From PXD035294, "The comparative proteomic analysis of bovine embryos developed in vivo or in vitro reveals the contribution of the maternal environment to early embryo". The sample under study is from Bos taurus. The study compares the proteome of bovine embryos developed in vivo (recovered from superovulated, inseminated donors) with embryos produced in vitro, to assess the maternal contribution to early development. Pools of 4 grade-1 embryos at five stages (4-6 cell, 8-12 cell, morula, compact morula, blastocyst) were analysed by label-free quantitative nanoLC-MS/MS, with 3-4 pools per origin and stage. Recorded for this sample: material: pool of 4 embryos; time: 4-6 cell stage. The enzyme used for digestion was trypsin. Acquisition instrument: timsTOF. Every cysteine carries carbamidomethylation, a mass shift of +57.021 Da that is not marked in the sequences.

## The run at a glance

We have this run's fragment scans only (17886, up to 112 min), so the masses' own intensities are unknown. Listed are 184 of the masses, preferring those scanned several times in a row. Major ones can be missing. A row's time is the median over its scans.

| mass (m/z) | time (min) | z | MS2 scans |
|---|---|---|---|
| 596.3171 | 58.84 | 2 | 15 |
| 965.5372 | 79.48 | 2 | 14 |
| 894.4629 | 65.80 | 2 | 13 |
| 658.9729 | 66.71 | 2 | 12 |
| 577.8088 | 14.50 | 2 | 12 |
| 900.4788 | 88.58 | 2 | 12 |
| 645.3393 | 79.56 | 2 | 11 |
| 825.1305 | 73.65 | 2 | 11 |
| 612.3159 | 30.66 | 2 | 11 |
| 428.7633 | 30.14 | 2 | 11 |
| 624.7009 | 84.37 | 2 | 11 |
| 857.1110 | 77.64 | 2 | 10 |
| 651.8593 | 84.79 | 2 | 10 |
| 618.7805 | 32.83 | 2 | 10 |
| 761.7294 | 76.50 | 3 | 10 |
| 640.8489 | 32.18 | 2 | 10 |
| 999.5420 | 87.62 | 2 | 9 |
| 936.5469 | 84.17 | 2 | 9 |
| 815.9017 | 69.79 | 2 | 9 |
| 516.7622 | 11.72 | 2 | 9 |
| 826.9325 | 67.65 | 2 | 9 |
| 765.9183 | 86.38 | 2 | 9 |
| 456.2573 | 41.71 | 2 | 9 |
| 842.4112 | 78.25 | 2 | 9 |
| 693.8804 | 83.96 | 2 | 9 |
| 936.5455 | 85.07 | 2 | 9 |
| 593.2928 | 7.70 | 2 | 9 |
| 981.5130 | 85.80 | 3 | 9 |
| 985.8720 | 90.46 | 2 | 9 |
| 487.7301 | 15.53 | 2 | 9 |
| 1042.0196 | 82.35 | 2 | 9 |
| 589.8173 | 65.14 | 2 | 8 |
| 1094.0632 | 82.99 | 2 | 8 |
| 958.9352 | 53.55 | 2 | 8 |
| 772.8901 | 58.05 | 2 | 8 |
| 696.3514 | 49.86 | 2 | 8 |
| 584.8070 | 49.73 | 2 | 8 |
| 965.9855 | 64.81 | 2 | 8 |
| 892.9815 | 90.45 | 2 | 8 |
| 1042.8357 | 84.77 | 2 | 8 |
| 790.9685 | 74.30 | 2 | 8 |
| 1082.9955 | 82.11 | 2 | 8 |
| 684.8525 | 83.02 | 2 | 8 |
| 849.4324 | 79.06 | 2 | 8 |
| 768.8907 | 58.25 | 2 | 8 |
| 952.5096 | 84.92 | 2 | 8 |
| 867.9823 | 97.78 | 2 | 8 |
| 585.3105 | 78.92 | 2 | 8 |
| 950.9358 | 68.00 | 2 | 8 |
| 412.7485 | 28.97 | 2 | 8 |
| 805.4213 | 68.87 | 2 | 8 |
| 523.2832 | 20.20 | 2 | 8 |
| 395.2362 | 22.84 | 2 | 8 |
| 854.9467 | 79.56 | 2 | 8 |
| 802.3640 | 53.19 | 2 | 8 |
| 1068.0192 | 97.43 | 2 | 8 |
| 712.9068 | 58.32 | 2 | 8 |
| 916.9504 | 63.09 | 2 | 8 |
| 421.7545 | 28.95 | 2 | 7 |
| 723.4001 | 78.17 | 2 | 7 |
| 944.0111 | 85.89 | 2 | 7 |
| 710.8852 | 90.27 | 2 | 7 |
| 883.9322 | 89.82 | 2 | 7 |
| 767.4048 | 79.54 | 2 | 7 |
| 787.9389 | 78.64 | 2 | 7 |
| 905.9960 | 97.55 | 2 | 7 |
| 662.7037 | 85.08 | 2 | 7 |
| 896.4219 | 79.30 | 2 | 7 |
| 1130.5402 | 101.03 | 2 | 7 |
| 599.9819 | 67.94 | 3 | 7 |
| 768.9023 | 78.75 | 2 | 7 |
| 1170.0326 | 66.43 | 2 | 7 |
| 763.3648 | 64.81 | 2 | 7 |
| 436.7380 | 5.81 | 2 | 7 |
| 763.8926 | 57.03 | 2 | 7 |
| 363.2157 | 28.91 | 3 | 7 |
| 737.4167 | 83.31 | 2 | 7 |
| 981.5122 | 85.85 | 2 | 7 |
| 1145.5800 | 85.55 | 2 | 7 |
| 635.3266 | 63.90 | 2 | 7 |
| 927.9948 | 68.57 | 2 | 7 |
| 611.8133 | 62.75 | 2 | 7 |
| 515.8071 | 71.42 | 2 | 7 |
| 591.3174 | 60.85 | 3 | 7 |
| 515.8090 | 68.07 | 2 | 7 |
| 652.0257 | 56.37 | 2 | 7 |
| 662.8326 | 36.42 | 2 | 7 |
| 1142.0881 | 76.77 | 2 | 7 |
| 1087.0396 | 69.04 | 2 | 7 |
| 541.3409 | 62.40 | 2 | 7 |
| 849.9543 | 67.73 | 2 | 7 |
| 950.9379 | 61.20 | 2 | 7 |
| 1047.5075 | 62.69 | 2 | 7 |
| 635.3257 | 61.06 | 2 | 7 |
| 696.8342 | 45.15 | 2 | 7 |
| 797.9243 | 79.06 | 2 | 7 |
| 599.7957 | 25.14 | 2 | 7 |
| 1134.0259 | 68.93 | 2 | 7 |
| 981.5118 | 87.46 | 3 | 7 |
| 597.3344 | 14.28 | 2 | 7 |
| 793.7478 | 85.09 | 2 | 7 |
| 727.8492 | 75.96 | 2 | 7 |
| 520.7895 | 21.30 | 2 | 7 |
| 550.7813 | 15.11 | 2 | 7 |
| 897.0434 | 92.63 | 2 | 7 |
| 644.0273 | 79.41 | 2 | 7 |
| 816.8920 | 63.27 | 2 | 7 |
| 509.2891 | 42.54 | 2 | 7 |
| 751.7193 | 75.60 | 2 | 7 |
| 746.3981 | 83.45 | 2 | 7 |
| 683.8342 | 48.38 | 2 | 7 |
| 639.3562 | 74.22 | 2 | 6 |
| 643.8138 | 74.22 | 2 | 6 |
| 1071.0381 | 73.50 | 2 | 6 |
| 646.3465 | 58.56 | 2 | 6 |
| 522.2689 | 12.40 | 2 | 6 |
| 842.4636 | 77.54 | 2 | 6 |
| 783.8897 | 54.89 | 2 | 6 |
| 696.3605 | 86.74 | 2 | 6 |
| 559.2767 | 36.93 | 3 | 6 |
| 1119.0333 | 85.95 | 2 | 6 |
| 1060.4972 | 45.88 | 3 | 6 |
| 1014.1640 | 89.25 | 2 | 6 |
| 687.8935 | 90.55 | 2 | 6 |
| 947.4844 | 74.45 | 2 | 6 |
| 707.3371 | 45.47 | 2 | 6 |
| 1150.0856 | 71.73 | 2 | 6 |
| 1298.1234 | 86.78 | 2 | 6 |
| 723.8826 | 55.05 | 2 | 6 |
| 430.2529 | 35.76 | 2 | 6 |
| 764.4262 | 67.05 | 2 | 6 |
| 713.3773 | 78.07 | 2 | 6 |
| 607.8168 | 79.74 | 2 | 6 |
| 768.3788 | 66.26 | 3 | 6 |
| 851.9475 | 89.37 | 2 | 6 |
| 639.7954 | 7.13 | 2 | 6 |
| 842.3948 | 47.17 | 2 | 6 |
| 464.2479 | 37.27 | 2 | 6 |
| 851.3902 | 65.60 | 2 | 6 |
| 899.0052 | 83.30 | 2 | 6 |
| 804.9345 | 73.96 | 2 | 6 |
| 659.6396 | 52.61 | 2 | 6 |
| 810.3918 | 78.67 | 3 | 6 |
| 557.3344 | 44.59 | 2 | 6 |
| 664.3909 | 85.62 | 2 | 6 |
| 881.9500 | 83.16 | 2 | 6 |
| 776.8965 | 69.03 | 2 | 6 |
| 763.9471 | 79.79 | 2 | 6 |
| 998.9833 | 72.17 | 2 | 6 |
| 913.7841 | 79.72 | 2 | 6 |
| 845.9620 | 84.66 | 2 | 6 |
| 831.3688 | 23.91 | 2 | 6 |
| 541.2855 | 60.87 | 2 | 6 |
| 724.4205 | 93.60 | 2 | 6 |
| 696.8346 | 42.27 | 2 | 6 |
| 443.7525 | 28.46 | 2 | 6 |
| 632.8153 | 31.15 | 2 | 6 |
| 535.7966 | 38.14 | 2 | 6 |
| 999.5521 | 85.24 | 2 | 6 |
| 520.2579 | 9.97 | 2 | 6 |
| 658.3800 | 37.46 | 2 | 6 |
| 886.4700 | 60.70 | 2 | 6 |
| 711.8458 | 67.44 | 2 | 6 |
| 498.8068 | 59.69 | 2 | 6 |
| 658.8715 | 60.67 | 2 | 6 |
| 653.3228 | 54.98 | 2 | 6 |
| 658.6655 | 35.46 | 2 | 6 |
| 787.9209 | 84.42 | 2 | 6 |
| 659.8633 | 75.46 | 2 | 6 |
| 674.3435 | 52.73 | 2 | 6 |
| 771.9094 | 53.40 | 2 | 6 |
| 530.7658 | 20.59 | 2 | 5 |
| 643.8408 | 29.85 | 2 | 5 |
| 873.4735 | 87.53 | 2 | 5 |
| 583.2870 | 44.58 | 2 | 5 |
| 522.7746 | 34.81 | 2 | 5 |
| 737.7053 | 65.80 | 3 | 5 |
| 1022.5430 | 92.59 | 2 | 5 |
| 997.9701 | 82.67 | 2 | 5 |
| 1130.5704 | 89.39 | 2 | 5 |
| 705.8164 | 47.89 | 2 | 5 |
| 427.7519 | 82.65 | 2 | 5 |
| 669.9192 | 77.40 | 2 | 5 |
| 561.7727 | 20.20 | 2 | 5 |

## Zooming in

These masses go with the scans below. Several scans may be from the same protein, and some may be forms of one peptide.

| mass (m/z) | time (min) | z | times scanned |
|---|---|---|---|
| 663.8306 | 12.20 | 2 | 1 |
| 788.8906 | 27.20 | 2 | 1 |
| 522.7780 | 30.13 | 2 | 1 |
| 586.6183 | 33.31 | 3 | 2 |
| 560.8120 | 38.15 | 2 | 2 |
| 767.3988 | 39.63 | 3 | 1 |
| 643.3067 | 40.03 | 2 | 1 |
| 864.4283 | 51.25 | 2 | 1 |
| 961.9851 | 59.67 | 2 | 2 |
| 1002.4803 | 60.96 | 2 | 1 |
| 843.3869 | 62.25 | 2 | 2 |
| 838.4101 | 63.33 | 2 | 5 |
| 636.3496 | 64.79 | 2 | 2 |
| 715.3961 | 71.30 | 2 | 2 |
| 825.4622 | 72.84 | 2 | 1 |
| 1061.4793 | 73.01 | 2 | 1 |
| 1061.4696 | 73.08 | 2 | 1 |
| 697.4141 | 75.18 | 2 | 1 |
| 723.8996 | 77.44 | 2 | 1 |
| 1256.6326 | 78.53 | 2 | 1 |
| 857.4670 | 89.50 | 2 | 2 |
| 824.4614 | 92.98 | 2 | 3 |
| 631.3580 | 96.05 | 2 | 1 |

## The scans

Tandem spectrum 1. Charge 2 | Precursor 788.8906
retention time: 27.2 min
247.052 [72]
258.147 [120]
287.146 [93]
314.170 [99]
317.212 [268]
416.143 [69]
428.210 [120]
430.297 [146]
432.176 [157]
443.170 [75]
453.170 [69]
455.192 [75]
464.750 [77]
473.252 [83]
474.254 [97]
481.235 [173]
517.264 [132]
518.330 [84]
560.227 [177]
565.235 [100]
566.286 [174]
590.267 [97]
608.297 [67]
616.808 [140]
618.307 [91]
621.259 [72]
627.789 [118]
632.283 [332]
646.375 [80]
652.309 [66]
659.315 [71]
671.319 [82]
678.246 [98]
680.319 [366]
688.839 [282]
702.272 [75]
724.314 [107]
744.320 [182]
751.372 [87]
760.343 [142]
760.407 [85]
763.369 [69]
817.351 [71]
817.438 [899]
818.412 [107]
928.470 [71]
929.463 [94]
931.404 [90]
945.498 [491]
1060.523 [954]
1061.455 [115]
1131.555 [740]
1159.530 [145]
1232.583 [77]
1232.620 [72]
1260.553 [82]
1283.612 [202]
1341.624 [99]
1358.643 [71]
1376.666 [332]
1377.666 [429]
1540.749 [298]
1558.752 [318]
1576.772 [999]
Peak assignments:
| m/z | ion |
|---|---|
| 317.212 | y3 +VAK |
| 430.297 | y4 +I |
| 646.375 | y6 +ES |
| 760.407 | y7 +N |
| 817.438 | y8 +G |
| 945.498 | y9 +Q |
| 473.252 | y9^2 |
| 1060.523 | y10 +D |
| 1131.555 | y11 +A |
| 566.286 | y11^2 |
| 1232.620 | y12 +T |
| 616.808 | y12^2 |
| 1376.666 | y14 +GS |
| 688.839 | y14^2 |
| 258.147 | b3 +SIG |
| 517.264 | b6 +STA |
| 632.283 | b7 +D |
| 760.343 | b8 +Q |
| 931.404 | b10 +GN |
| 1260.553 | b13 +ESI |
| 928.470 | y9-17 |
| 608.297 | y12-17^2 |
| 1358.643 | y14-18 |
| 680.319 | y14-17^2 |
| 428.210 | b5-18 |
| 1341.624 | b14-18 |
| 1576.772 | precursor |
| 1377.666 | y14 M+1 |
Shortlist:
  SIGSTADQGNESIVAK - 99%

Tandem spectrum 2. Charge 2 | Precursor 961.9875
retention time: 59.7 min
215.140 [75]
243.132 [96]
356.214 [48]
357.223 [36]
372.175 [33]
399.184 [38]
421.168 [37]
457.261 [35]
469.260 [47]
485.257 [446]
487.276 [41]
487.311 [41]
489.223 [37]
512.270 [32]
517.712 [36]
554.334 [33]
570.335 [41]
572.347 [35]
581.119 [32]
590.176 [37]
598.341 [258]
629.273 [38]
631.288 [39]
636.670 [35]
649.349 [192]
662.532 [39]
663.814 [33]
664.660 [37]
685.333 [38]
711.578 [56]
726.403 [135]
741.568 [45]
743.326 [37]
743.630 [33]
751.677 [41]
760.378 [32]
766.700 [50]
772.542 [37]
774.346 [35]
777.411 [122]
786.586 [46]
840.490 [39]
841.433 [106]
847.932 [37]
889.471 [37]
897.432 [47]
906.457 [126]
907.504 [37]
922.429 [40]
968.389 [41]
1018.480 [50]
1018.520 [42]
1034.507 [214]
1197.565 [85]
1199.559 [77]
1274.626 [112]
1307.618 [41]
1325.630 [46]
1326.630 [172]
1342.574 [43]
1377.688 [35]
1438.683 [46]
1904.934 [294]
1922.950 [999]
Peak assignments:
| m/z | ion |
|---|---|
| 649.349 | y6 |
| 777.411 | y7 +Q |
| 906.457 | y8 +E |
| 1034.507 | y9 +Q |
| 1197.565 | y10 +Y |
| 1325.630 | y11 +Q |
| 243.132 | b2 +LE |
| 356.214 | b3 +L |
| 485.257 | b4 +E |
| 598.341 | b5 +I |
| 726.403 | b6 +Q |
| 889.471 | b7 +Y |
| 1274.626 | b10 +QEQ |
| 760.378 | y7-17 |
| 1307.618 | y11-18 |
| 215.140 | a2 |
| 457.261 | a4 |
| 372.175 | internal-ELE |
| 421.168 | internal-YQE |
Shortlist:
  LELEIQYQEQTNSSLK - 99%

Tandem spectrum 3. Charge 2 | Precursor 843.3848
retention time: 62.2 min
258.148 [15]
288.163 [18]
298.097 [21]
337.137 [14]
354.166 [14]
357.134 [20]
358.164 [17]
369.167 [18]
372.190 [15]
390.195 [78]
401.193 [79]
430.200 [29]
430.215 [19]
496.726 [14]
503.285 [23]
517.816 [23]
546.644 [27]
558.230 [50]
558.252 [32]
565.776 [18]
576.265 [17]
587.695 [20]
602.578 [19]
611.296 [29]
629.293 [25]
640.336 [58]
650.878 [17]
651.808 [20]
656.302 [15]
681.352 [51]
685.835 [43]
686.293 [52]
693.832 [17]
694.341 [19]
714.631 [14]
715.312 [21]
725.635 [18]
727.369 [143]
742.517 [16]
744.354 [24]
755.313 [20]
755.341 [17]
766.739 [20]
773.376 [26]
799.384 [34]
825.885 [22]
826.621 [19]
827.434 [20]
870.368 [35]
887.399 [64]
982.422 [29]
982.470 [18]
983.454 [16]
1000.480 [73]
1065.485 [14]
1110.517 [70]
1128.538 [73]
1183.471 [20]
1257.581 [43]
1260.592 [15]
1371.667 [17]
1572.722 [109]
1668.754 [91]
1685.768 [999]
Peak assignments:
| m/z | ion |
|---|---|
| 390.195 | y3 +NEK |
| 640.336 | y5 +HI |
| 727.369 | y6 +S |
| 887.399 | y7 +C |
| 1000.480 | y8 +L |
| 1128.538 | y9 +Q |
| 1257.581 | y10 +E |
| 629.293 | y10^2 |
| 685.835 | y11^2 +L |
| 1572.722 | y13 +SD |
| 686.293 | b6 |
| 799.384 | b7 +L |
| 870.368 | y7-17 |
| 982.470 | y8-18 |
| 983.454 | y8-17 |
| 1685.768 | precursor |
Shortlist:
  [Acetyl]-ASDLEQLCSHINEK - 99%

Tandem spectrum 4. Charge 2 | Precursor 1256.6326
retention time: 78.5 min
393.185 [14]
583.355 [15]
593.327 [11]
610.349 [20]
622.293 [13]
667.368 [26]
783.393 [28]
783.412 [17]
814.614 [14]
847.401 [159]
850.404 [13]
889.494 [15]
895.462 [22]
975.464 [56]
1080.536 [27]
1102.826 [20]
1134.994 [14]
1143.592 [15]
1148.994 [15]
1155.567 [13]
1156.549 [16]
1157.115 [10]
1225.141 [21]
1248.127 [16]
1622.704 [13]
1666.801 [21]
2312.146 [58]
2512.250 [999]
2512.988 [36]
Peak assignments:
| m/z | ion |
|---|---|
| 393.185 | y3 +M[Oxidation]AR |
| 622.293 | y6 +GAT |
| 847.401 | y9 +PGA |
| 975.464 | y10 +Q |
| 2312.146 | y23 |
| 1156.549 | y23^2 |
| 610.349 | b6 |
| 667.368 | b7 +G |
| 593.327 | b6-17 |
| 1248.127 | precursor-17^2 |
| 2512.250 | precursor |
Shortlist:
  LSPAQLGDICVGNVLQPGAGATM[Oxidation]AR - 90%

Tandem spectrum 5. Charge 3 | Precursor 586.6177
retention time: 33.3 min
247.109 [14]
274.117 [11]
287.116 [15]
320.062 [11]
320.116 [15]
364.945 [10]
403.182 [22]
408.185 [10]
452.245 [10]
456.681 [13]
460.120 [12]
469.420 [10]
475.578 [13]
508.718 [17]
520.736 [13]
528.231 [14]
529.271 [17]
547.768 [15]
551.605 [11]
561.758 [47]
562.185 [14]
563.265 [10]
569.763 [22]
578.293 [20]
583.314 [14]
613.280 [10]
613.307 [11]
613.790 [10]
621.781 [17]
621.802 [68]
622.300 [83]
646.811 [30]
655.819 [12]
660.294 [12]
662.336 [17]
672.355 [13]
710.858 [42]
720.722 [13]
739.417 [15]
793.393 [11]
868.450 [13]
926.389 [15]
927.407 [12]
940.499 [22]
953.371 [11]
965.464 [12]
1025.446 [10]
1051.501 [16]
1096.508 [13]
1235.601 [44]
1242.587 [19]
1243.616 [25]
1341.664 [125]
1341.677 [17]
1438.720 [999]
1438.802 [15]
Peak assignments:
| m/z | ion |
|---|---|
| 583.314 | y5 |
| 739.417 | y6 +R |
| 868.450 | y7 +E |
| 578.293 | y10^2 +SEA |
| 1242.587 | y11 +S |
| 621.802 | y11^2 |
| 1341.677 | y12 +V |
| 1438.720 | y13 +P |
| 793.393 | y14^2 +F |
| 320.116 | b3 +DGF |
| 1051.501 | y9-17 |
| 569.763 | y10-17^2 |
| 613.280 | y11-17^2 |
| 662.336 | y12-18^2 |
| 710.858 | y13-18^2 |
| 403.182 | internal-VSSE |
| 622.300 | y11^2 M+1 |
Shortlist:
  DGFPVSSEAERHELGK - 99%

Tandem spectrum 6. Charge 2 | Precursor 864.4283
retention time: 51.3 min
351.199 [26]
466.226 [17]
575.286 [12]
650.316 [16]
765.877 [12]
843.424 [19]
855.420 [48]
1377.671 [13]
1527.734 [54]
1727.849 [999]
Peak assignments:
| m/z | ion |
|---|---|
| 351.199 | y3 +GFK |
| 466.226 | y4 +D |
| 650.316 | y11^2 |
| 1527.734 | y13 +ID |
| 1377.671 | b12 |
| 855.420 | precursor-18^2 |
| 1727.849 | precursor |
Shortlist:
  TVIDYNGERTLDGFK - 90%

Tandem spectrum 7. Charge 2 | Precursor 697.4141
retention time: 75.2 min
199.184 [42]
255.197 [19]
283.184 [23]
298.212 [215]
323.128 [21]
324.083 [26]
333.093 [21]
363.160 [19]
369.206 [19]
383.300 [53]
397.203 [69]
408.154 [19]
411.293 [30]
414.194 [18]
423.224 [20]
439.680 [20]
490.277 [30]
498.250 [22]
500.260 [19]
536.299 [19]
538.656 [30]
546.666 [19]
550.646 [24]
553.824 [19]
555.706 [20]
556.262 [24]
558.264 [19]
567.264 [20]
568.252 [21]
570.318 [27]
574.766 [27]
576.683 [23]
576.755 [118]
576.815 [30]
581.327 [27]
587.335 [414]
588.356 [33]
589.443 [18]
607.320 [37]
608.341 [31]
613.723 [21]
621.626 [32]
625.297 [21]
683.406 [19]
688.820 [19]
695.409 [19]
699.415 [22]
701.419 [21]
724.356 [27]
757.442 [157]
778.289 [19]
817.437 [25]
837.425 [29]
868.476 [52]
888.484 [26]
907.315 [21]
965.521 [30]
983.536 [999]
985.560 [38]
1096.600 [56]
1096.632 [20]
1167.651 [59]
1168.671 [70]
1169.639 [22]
Peak assignments:
| m/z | ion |
|---|---|
| 587.335 | y5 |
| 757.442 | y7 +GI |
| 983.536 | y9 +PE |
| 1096.632 | y10 +I |
| 1167.651 | y11 +A |
| 298.212 | b3 +LIA |
| 411.293 | b4 +I |
| 570.318 | y5-17 |
| 683.406 | y6-17 |
| 868.476 | y8-18 |
| 965.521 | y9-18 |
| 199.184 | a2 |
| 383.300 | a4 |
| 397.203 | internal-IPEG |
Shortlist:
  LIAIPEGIPIETK - 90%

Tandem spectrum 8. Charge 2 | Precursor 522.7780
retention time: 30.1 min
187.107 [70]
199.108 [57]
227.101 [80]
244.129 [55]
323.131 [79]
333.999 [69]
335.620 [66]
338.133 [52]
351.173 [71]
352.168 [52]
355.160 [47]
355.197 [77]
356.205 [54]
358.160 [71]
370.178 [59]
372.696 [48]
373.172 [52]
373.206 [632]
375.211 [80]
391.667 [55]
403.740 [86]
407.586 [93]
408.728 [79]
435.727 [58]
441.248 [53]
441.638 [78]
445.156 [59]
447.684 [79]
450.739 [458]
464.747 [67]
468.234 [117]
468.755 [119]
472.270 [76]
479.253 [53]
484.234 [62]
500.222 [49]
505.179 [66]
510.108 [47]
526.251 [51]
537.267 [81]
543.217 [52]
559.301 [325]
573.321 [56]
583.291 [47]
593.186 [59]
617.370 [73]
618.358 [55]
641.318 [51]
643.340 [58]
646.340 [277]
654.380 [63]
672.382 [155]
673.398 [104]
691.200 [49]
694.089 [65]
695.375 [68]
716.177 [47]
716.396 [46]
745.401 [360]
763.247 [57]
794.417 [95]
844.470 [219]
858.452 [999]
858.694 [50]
Peak assignments:
| m/z | ion |
|---|---|
| 373.206 | y3 +PEK |
| 472.270 | y4 +V |
| 559.301 | y5 +S |
| 672.382 | y6 +L |
| 858.452 | y8 +GE |
| 187.107 | b2 +SV |
| 244.129 | b3 +G |
| 373.172 | b4 +E |
| 355.197 | y3-18 |
| 654.380 | y6-18 |
| 355.160 | b4-18 |
| 468.234 | b5-18 |
Shortlist:
  SVGELSVPEK - 99%

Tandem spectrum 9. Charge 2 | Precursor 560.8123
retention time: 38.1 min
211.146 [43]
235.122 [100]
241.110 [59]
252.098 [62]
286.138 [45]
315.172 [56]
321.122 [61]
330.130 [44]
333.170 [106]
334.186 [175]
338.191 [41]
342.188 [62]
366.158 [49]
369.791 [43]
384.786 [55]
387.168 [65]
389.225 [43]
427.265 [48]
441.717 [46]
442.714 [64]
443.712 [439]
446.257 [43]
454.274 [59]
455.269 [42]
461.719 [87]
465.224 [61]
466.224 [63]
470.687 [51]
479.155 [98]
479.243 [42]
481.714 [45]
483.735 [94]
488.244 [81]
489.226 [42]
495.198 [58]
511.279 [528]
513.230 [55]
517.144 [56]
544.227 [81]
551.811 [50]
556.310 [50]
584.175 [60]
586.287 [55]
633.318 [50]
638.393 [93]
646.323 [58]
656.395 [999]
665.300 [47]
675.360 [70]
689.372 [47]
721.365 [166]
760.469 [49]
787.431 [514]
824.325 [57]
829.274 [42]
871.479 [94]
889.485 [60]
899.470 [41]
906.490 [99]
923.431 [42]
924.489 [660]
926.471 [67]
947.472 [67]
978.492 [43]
Peak assignments:
| m/z | ion |
|---|---|
| 333.170 | y3 +EGK |
| 446.257 | y4 +I |
| 656.395 | y6 +PL |
| 787.431 | y7 +M |
| 924.489 | y8 +H |
| 511.279 | y9^2 +P |
| 334.186 | b3 +VPH |
| 465.224 | b4 +M |
| 675.360 | b6 +PL |
| 906.490 | y8-18 |
| 899.470 | b8-18 |
| 551.811 | precursor-18^2 |
| 366.158 | internal-PHM |
| 455.269 | internal-MPLI |
| 479.243 | internal-HMPL |
| 689.372 | internal-PHMPLI |
Shortlist:
  VPHMPLIEGK - 99%

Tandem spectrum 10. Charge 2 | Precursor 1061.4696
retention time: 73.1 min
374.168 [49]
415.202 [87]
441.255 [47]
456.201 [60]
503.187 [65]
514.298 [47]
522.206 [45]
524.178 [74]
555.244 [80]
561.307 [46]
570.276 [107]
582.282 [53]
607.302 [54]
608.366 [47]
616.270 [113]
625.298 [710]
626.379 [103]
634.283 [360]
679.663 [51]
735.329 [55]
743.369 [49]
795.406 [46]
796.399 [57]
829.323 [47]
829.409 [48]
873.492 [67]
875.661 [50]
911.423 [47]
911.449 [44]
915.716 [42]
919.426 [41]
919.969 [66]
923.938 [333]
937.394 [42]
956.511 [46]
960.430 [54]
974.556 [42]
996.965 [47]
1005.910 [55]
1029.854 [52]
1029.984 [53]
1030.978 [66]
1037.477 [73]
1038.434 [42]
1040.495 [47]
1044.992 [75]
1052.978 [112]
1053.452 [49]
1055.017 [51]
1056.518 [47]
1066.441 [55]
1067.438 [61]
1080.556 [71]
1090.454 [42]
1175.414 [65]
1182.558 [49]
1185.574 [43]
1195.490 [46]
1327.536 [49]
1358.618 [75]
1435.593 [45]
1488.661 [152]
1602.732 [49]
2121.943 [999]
Peak assignments:
| m/z | ion |
|---|---|
| 625.298 | y5 |
| 795.406 | y7 +GI |
| 1056.518 | y9 +FN |
| 1185.574 | y10 +E |
| 1488.661 | y13 +TSD |
| 996.965 | y17^2 |
| 634.283 | b5 |
| 735.329 | b6 +T |
| 937.394 | b8 +SD |
| 1066.441 | b9 +E |
| 1327.536 | b11 +FN |
| 503.187 | b4-18 |
| 616.270 | b5-18 |
| 1195.490 | b10-18 |
| 1038.434 | a9 |
| 1052.978 | precursor-17^2 |
| 2121.943 | precursor |
| 1067.438 | b9 M+1 |
Shortlist:
  EM[Oxidation]PFITSDEFNGIPAYM[Oxidation]K - 90%

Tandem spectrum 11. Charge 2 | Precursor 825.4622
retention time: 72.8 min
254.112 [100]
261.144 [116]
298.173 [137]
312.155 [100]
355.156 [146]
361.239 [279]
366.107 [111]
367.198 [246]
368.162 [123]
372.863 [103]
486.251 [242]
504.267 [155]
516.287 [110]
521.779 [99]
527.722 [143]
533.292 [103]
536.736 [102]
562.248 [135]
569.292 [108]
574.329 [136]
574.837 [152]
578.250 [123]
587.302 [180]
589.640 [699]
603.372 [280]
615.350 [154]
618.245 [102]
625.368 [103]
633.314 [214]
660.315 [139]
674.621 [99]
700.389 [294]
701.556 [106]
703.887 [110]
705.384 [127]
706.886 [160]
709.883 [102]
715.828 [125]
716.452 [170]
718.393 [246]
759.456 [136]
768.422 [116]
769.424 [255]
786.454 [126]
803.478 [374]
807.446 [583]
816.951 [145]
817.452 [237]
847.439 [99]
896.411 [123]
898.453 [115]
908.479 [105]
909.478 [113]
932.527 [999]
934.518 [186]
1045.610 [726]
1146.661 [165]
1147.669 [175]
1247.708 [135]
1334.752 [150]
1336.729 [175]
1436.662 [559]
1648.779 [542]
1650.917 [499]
Peak assignments:
| m/z | ion |
|---|---|
| 361.239 | y3 +TIK |
| 603.372 | y5 +EI |
| 716.452 | y6 +I |
| 803.478 | y7 +S |
| 932.527 | y8 +E |
| 1045.610 | y9 +I |
| 1146.661 | y10 +T |
| 1247.708 | y11 +T |
| 1334.752 | y12 +S |
| 504.267 | b5 |
| 718.393 | b7 +TI |
| 847.439 | b8 +E |
| 786.454 | y7-17 |
| 615.350 | y11-18^2 |
| 709.883 | y13-17^2 |
| 298.173 | b3-18 |
| 486.251 | b5-18 |
| 587.302 | b6-18 |
| 700.389 | b7-18 |
| 816.951 | precursor-17^2 |
| 817.452 | precursor-17^2 M+1 |
| 1147.669 | y10 M+1 |
Shortlist:
  LTTSTTIESIEITIK - 99%

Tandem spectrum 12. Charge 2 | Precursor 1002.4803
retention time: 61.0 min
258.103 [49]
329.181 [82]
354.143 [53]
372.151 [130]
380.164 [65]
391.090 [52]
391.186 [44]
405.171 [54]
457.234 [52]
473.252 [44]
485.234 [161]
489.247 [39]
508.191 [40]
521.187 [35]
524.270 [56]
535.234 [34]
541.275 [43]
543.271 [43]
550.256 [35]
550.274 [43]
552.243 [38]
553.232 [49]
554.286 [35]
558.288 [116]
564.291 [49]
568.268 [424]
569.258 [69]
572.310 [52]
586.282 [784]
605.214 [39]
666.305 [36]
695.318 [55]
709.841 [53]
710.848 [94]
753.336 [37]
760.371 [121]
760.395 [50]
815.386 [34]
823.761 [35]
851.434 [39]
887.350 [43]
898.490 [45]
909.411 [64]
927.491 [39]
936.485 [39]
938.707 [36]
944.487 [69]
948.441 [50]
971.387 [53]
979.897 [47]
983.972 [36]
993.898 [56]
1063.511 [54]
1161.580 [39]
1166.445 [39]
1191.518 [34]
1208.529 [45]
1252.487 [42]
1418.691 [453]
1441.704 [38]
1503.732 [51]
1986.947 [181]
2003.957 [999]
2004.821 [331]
Peak assignments:
| m/z | ion |
|---|---|
| 1418.691 | y13 |
| 709.841 | y13^2 |
| 760.371 | y14^2 +T |
| 372.151 | b3 +EQN |
| 485.234 | b4 +L |
| 586.282 | b5 +T |
| 815.386 | y8-17 |
| 1191.518 | y11-17 |
| 354.143 | b3-18 |
| 568.268 | b5-18 |
| 569.258 | b5-17 |
| 666.305 | b6-17 |
| 558.288 | a5 |
| 2003.957 | precursor |
| 329.181 | internal-NLT |
Shortlist:
  EQNLTPLFNDGENSQGLK - 60%

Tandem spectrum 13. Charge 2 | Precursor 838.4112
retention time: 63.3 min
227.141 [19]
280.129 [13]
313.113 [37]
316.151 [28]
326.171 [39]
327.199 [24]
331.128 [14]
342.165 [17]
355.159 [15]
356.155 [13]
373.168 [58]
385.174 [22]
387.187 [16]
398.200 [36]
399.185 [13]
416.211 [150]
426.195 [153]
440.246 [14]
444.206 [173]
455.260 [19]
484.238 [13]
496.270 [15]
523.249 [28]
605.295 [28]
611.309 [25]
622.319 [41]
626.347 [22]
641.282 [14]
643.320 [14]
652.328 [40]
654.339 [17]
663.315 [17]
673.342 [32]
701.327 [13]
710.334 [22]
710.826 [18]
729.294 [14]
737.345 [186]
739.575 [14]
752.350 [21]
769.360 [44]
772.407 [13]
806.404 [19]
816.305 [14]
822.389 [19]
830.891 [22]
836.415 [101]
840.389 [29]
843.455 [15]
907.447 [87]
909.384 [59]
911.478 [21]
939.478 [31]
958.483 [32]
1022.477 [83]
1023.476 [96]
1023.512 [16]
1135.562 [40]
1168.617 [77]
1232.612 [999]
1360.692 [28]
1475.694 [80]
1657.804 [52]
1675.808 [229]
Peak assignments:
| m/z | ion |
|---|---|
| 622.319 | y5 |
| 737.345 | y6 +D |
| 836.415 | y7 +V |
| 907.447 | y8 +A |
| 1022.477 | y9 +D |
| 1135.562 | y10 +I |
| 1232.612 | y11 +P |
| 652.328 | y12^2 +A |
| 1475.694 | y14 +DG |
| 316.151 | b3 +SLD |
| 373.168 | b4 +G |
| 444.206 | b5 +A |
| 654.339 | b7 +PI |
| 769.360 | b8 +D |
| 939.478 | b10 +AV |
| 605.295 | y5-17 |
| 843.455 | y8-64 |
| 958.483 | y9-64 |
| 1168.617 | y11-64 |
| 643.320 | y12-18^2 |
| 355.159 | b4-18 |
| 426.195 | b5-18 |
| 523.249 | b6-18 |
| 822.389 | b9-18 |
| 416.211 | a5 |
| 626.347 | a7 |
| 911.478 | a10 |
| 1675.808 | precursor |
| 326.171 | internal-PID |
| 496.270 | internal-PIDAV |
| 1023.476 | y9 M+1 |
Shortlist:
  SLDGAPIDAVDQSLM[Oxidation]K - 99%

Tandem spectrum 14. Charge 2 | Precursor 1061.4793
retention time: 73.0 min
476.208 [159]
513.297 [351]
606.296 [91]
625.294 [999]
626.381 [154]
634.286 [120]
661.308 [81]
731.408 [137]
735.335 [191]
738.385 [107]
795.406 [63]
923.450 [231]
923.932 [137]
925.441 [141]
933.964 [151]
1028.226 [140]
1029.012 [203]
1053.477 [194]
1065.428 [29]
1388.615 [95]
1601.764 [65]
The same precursor as scan 10 and at about the same time. The peaks in common include scan 10's b5, b6, y5 and y7.
Peak assignments:
| m/z | ion |
|---|---|
| 625.294 | y5 |
| 738.385 | y6 +I |
| 795.406 | y7 +G |
| 1601.764 | y14 |
| 923.450 | y16^2 +PF |
| 634.286 | b5 |
| 735.335 | b6 +T |
| 731.408 | y7-64 |
| 606.296 | a5 |
Shortlist:
  EM[Oxidation]PFITSDEFNGIPAYM[Oxidation]K - 90%

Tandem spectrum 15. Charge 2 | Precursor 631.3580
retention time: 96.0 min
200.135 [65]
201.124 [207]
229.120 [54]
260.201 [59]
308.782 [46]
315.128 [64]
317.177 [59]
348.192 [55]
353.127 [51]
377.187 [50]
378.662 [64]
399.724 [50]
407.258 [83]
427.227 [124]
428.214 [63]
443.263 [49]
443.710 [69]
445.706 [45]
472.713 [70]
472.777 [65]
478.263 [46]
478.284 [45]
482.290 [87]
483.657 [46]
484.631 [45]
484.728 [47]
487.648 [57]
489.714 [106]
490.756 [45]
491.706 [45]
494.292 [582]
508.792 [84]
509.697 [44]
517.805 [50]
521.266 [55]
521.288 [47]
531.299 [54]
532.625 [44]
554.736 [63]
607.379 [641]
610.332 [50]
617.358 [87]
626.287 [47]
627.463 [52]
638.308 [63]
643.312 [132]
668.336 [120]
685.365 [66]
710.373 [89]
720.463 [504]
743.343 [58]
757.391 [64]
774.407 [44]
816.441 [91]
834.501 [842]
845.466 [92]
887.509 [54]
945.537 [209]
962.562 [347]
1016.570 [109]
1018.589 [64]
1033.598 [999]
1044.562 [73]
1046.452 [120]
Peak assignments:
| m/z | ion |
|---|---|
| 260.201 | y2 +LK |
| 407.258 | y3 +F |
| 494.292 | y4 +S |
| 607.379 | y5 +L |
| 720.463 | y6 +I |
| 834.501 | y7 +N |
| 962.562 | y8 +Q |
| 1033.598 | y9 +A |
| 229.120 | b2 +DI |
| 428.214 | b4 +AQ |
| 945.537 | y8-17 |
| 472.777 | y8-18^2 |
| 1016.570 | y9-17 |
| 508.792 | y9-17^2 |
| 638.308 | b6-17 |
| 201.124 | a2 |
| 348.192 | internal-LSF |
| 427.227 | internal-IAQN |
Shortlist:
  DIAQNILSFLK - 99%

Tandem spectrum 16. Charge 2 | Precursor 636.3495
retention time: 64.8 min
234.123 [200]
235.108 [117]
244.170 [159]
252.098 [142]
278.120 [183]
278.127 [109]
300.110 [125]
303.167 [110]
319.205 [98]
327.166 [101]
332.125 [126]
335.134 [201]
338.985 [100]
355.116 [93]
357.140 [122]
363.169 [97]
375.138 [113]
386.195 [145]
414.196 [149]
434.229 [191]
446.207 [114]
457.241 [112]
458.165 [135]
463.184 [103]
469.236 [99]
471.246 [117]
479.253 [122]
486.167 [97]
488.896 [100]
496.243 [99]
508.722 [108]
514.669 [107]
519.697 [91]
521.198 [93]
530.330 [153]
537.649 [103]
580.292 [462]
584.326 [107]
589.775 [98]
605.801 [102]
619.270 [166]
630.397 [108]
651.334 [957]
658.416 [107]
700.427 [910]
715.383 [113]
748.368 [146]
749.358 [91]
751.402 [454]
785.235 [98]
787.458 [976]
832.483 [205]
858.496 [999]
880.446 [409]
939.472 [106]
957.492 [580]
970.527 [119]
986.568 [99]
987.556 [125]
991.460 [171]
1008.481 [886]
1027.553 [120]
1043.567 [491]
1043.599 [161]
Peak assignments:
| m/z | ion |
|---|---|
| 530.330 | y4 |
| 700.427 | y6 +GL |
| 787.458 | y7 +S |
| 858.496 | y8 +A |
| 986.568 | y9 +Q |
| 1043.599 | y10 +G |
| 414.196 | b4 |
Shortlist:
  DLGQASGLLLER - 99%

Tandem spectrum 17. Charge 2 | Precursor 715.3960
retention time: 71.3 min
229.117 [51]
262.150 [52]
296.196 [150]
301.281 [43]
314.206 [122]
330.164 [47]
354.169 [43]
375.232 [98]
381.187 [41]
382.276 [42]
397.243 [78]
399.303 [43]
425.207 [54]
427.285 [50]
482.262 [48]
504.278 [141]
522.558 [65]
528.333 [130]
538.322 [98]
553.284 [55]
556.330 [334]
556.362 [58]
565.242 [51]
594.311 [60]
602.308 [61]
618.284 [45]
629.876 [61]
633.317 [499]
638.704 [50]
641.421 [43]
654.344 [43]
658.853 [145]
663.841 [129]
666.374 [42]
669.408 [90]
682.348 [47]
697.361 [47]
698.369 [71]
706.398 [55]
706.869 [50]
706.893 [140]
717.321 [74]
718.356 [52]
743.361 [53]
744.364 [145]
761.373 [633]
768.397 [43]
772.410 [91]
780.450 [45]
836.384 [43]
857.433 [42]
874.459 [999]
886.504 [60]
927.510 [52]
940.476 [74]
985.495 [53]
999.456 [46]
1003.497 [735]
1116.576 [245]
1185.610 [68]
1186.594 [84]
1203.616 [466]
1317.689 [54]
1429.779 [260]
Peak assignments:
| m/z | ion |
|---|---|
| 262.150 | y2 +SR |
| 375.232 | y3 +L |
| 504.278 | y4 +E |
| 633.317 | y5 +E |
| 761.373 | y6 +Q |
| 381.187 | y6^2 |
| 874.459 | y7 +L |
| 1003.497 | y8 +E |
| 1116.576 | y9 +L |
| 1203.616 | y10 +S |
| 602.308 | y10^2 |
| 658.853 | y11^2 +L |
| 314.206 | b3 +LLS |
| 427.285 | b4 +L |
| 556.330 | b5 +E |
| 669.408 | b6 +L |
| 743.361 | y6-18 |
| 857.433 | y7-17 |
| 985.495 | y8-18 |
| 1185.610 | y10-18 |
| 1186.594 | y10-17 |
| 296.196 | b3-18 |
| 538.322 | b5-18 |
| 780.450 | b7-17 |
| 528.333 | a5 |
| 641.421 | a6 |
| 706.398 | precursor-18^2 |
| 706.893 | precursor-17^2 |
| 1429.779 | precursor |
| 330.164 | internal-SLE |
Shortlist:
  LLSLELQEELSR - 99%

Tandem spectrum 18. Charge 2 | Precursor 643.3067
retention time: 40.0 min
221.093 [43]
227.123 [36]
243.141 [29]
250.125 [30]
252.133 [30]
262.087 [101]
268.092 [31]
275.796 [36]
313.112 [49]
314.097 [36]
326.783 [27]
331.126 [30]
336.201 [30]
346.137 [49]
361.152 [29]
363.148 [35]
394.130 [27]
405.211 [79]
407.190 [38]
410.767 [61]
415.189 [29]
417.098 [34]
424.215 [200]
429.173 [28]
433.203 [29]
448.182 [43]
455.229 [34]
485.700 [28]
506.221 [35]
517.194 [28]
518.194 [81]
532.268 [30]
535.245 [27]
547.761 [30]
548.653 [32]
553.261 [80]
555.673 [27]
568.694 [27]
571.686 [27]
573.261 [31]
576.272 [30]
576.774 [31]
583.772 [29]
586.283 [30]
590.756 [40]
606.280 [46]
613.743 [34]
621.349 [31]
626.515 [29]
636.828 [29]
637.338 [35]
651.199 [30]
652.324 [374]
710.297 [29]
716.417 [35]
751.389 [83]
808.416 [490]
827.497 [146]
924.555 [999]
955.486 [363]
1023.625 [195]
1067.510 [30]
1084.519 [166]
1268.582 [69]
Peak assignments:
| m/z | ion |
|---|---|
| 424.215 | y3 +NYK |
| 553.261 | y4 +E |
| 652.324 | y5 +V |
| 751.389 | y6 +V |
| 808.416 | y7 +G |
| 955.486 | y8 +F |
| 1084.519 | y9 +E |
| 586.283 | y10^2 +S |
| 331.126 | b3 +NSE |
| 407.190 | y3-17 |
| 535.245 | y4-18 |
| 1067.510 | y9-17 |
| 313.112 | b3-18 |
| 314.097 | b3-17 |
| 517.194 | b5-18 |
| 518.194 | b5-17 |
| 433.203 | internal-EFGV |
| 506.221 | internal-VENY |
Shortlist:
  NSEFGVVENYK - 99%

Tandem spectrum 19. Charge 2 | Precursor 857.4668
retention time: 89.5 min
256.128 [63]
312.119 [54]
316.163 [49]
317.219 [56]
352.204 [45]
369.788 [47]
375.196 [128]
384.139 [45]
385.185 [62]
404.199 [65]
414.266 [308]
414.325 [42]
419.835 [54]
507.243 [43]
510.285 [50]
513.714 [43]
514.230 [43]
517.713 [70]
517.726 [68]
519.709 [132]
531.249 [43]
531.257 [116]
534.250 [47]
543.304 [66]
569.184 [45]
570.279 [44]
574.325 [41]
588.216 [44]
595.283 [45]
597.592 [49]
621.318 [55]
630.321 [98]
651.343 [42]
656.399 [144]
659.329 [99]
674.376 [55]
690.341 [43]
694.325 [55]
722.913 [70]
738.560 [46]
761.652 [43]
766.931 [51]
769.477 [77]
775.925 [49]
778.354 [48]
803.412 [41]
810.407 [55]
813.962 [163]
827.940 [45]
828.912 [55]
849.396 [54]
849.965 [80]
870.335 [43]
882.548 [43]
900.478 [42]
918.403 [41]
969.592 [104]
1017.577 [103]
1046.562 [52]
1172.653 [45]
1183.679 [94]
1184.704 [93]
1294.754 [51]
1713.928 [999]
Peak assignments:
| m/z | ion |
|---|---|
| 317.219 | y3 +LGK |
| 414.266 | y4 +P |
| 543.304 | y5 +E |
| 656.399 | y6 +L |
| 769.477 | y7 +L |
| 882.548 | y8 +L |
| 969.592 | y9 +S |
| 1183.679 | y11 +VD |
| 813.962 | y15^2 |
| 256.128 | b3 +SPA |
| 531.257 | b5 +FQ |
| 630.321 | b6 +V |
| 385.185 | b4-18 |
| 514.230 | b5-17 |
| 1713.928 | precursor |
| 316.163 | internal-PAF |
Shortlist:
  SPAFQVDSLLLEPLGK - 99%

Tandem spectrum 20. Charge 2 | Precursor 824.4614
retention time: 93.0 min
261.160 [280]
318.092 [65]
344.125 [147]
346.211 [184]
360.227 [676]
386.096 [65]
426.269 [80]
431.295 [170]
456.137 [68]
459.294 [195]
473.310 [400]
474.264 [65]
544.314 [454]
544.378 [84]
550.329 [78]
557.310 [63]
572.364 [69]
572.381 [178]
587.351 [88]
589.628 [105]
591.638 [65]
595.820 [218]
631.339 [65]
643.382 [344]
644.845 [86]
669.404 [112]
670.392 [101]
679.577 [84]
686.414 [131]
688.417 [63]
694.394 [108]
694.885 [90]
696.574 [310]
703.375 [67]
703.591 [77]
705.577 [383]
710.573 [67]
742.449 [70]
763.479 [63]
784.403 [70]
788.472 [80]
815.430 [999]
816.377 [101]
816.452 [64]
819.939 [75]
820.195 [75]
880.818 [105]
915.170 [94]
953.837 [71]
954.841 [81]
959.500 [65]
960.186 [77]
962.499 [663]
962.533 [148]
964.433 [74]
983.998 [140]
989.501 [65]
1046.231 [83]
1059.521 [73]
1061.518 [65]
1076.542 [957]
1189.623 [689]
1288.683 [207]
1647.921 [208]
Peak assignments:
| m/z | ion |
|---|---|
| 544.314 | y5 |
| 643.382 | y6 +V |
| 815.430 | y8 +GD |
| 962.499 | y9 +F |
| 1076.542 | y10 +N |
| 1189.623 | y11 +L |
| 1288.683 | y12 +V |
| 644.845 | y12^2 |
| 694.394 | y13^2 +V |
| 261.160 | b2 +FL |
| 360.227 | b3 +V |
| 459.294 | b4 +V |
| 572.381 | b5 +L |
| 686.414 | b6 +N |
| 1059.521 | y10-17 |
| 669.404 | b6-17 |
| 816.452 | b7-17 |
| 431.295 | a4 |
| 544.378 | a5 |
| 426.269 | internal-VVLN |
| 474.264 | internal-VLNF |
Shortlist:
  FLVVLNFGDVGQLAR - 99%

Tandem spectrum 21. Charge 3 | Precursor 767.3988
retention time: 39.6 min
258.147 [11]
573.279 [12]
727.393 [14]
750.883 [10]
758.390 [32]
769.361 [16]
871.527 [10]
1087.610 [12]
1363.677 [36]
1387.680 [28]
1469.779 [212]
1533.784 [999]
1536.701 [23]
Peak assignments: no assignments
Shortlist: no reliable match

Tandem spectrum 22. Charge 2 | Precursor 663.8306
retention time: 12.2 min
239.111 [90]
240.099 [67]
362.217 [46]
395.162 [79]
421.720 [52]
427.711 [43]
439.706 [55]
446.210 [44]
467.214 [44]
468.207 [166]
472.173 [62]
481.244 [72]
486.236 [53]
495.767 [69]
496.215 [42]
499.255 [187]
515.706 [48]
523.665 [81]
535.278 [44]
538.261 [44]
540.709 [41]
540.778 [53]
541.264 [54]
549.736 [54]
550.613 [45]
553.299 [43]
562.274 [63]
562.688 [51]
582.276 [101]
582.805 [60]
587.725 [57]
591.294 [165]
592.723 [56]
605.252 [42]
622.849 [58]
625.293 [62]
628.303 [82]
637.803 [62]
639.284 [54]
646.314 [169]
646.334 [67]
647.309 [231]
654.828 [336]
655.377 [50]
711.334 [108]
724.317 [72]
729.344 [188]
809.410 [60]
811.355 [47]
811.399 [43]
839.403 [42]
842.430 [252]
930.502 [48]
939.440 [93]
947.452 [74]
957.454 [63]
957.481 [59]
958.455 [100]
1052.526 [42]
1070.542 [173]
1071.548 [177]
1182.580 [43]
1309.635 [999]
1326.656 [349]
Peak assignments:
| m/z | ion |
|---|---|
| 499.255 | y4 |
| 628.303 | y5 +E |
| 729.344 | y6 +T |
| 842.430 | y7 +L |
| 421.720 | y7^2 |
| 957.454 | y8 +D |
| 1070.542 | y9 +L |
| 481.244 | y4-18 |
| 711.334 | y6-18 |
| 939.440 | y8-18 |
| 1052.526 | y9-18 |
| 591.294 | y10-17^2 |
| 239.111 | b2-18 |
| 240.099 | b2-17 |
| 467.214 | b4-18 |
| 468.207 | b4-17 |
| 947.452 | b8-18 |
| 538.261 | b9-18^2 |
| 582.276 | b10-17^2 |
| 654.828 | precursor-18^2 |
| 1326.656 | precursor |
| 395.162 | internal-EHQ |
| 1071.548 | y9 M+1 |
Shortlist:
  QQLDLTEHQSK - 99%

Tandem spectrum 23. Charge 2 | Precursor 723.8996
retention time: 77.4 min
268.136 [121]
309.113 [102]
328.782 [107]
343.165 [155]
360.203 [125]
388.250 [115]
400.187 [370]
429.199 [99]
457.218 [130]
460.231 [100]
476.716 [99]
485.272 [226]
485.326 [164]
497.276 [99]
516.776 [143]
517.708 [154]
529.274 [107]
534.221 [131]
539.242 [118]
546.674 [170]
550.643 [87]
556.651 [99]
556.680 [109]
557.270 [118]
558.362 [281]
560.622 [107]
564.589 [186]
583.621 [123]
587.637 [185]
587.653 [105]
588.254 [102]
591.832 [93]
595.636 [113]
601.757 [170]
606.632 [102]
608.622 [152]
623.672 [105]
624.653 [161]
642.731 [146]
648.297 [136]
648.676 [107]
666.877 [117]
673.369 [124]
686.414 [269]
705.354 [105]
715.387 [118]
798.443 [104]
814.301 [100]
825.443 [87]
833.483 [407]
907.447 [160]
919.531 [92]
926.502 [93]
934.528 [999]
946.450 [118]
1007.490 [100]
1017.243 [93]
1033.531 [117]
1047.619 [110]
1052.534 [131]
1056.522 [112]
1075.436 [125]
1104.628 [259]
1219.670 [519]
Peak assignments:
| m/z | ion |
|---|---|
| 388.250 | y4 |
| 558.362 | y6 +GL |
| 686.414 | y7 +Q |
| 833.483 | y8 +F |
| 934.528 | y9 +T |
| 1047.619 | y10 +L |
| 1104.628 | y11 +G |
| 1219.670 | y12 +D |
| 666.877 | y13^2 +I |
| 343.165 | b3 +NID |
| 400.187 | b4 +G |
| 946.450 | b9 |
| 715.387 | precursor-17^2 |
Shortlist:
  NIDGLTFQGLGALK - 99%

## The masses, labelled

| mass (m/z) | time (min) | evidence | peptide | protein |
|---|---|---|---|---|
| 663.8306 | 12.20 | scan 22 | QQLDLTEHQSK | GOLGA3 |
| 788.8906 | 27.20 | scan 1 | SIGSTADQGNESIVAK | RACGAP1 |
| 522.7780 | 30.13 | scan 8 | SVGELSVPEK | EDRF1 |
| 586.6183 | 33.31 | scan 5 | DGFPVSSEAERHELGK | ERGIC3 |
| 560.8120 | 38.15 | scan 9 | VPHMPLIEGK | EPB41L2 |
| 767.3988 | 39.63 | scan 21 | not assigned | - |
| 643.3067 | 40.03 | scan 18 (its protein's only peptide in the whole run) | NSEFGVVENYK | ARL13B (rests on one peptide) |
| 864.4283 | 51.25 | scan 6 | TVIDYNGERTLDGFK | P4HB |
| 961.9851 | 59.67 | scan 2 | LELEIQYQEQTNSSLK | SKA1 |
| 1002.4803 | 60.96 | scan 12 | EQNLTPLFNDGENSQGLK (uncertain) | EDRF1, if the peptide is right |
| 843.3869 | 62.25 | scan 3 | [Acetyl]-ASDLEQLCSHINEK | SKA1 |
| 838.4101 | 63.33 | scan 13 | SLDGAPIDAVDQSLM[Oxidation]K | EPB41L2 |
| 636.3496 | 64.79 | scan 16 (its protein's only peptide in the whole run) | DLGQASGLLLER | METTL26 (rests on one peptide) |
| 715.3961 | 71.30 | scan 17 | LLSLELQEELSR | CNPY4 |
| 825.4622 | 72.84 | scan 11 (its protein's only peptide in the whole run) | LTTSTTIESIEITIK | ADD3 (rests on one peptide) |
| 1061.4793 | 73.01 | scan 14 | EM[Oxidation]PFITSDEFNGIPAYM[Oxidation]K | SKA1 |
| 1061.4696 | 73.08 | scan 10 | EM[Oxidation]PFITSDEFNGIPAYM[Oxidation]K | SKA1 |
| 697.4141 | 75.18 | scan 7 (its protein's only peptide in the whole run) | LIAIPEGIPIETK | LINGO2 (rests on one peptide) |
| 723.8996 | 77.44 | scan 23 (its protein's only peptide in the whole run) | NIDGLTFQGLGALK | LRIG3 (rests on one peptide) |
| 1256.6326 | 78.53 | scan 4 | LSPAQLGDICVGNVLQPGAGATM[Oxidation]AR | ACAA1 |
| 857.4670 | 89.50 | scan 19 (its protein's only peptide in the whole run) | SPAFQVDSLLLEPLGK | NCR3LG1 (rests on one peptide) |
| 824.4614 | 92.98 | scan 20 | FLVVLNFGDVGQLAR | SLC3A2 |
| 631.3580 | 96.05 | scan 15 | DIAQNILSFLK | EDRF1 |

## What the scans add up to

- Scans 2, 3, 10 and 14: 3 peptides of SKA complex subunit 1 (SKA1, Q0V7M7). These scans cover residues 2-15, 55-70 and 135-152 of its 254 residues.
- Scans 8 and 15: 2 peptides of Erythroid differentiation regulatory factor 1 (EDRF1, A0AAA9TFU8). These scans cover residues 401-411 and 569-578 of its 1237 residues. Scan 12 may belong here too.
- Scans 9 and 13: 2 peptides of Protein 4.1 (EPB41L2, A0A3Q1LWK1). These scans cover residues 538-553 and 590-599 of its 1046 residues.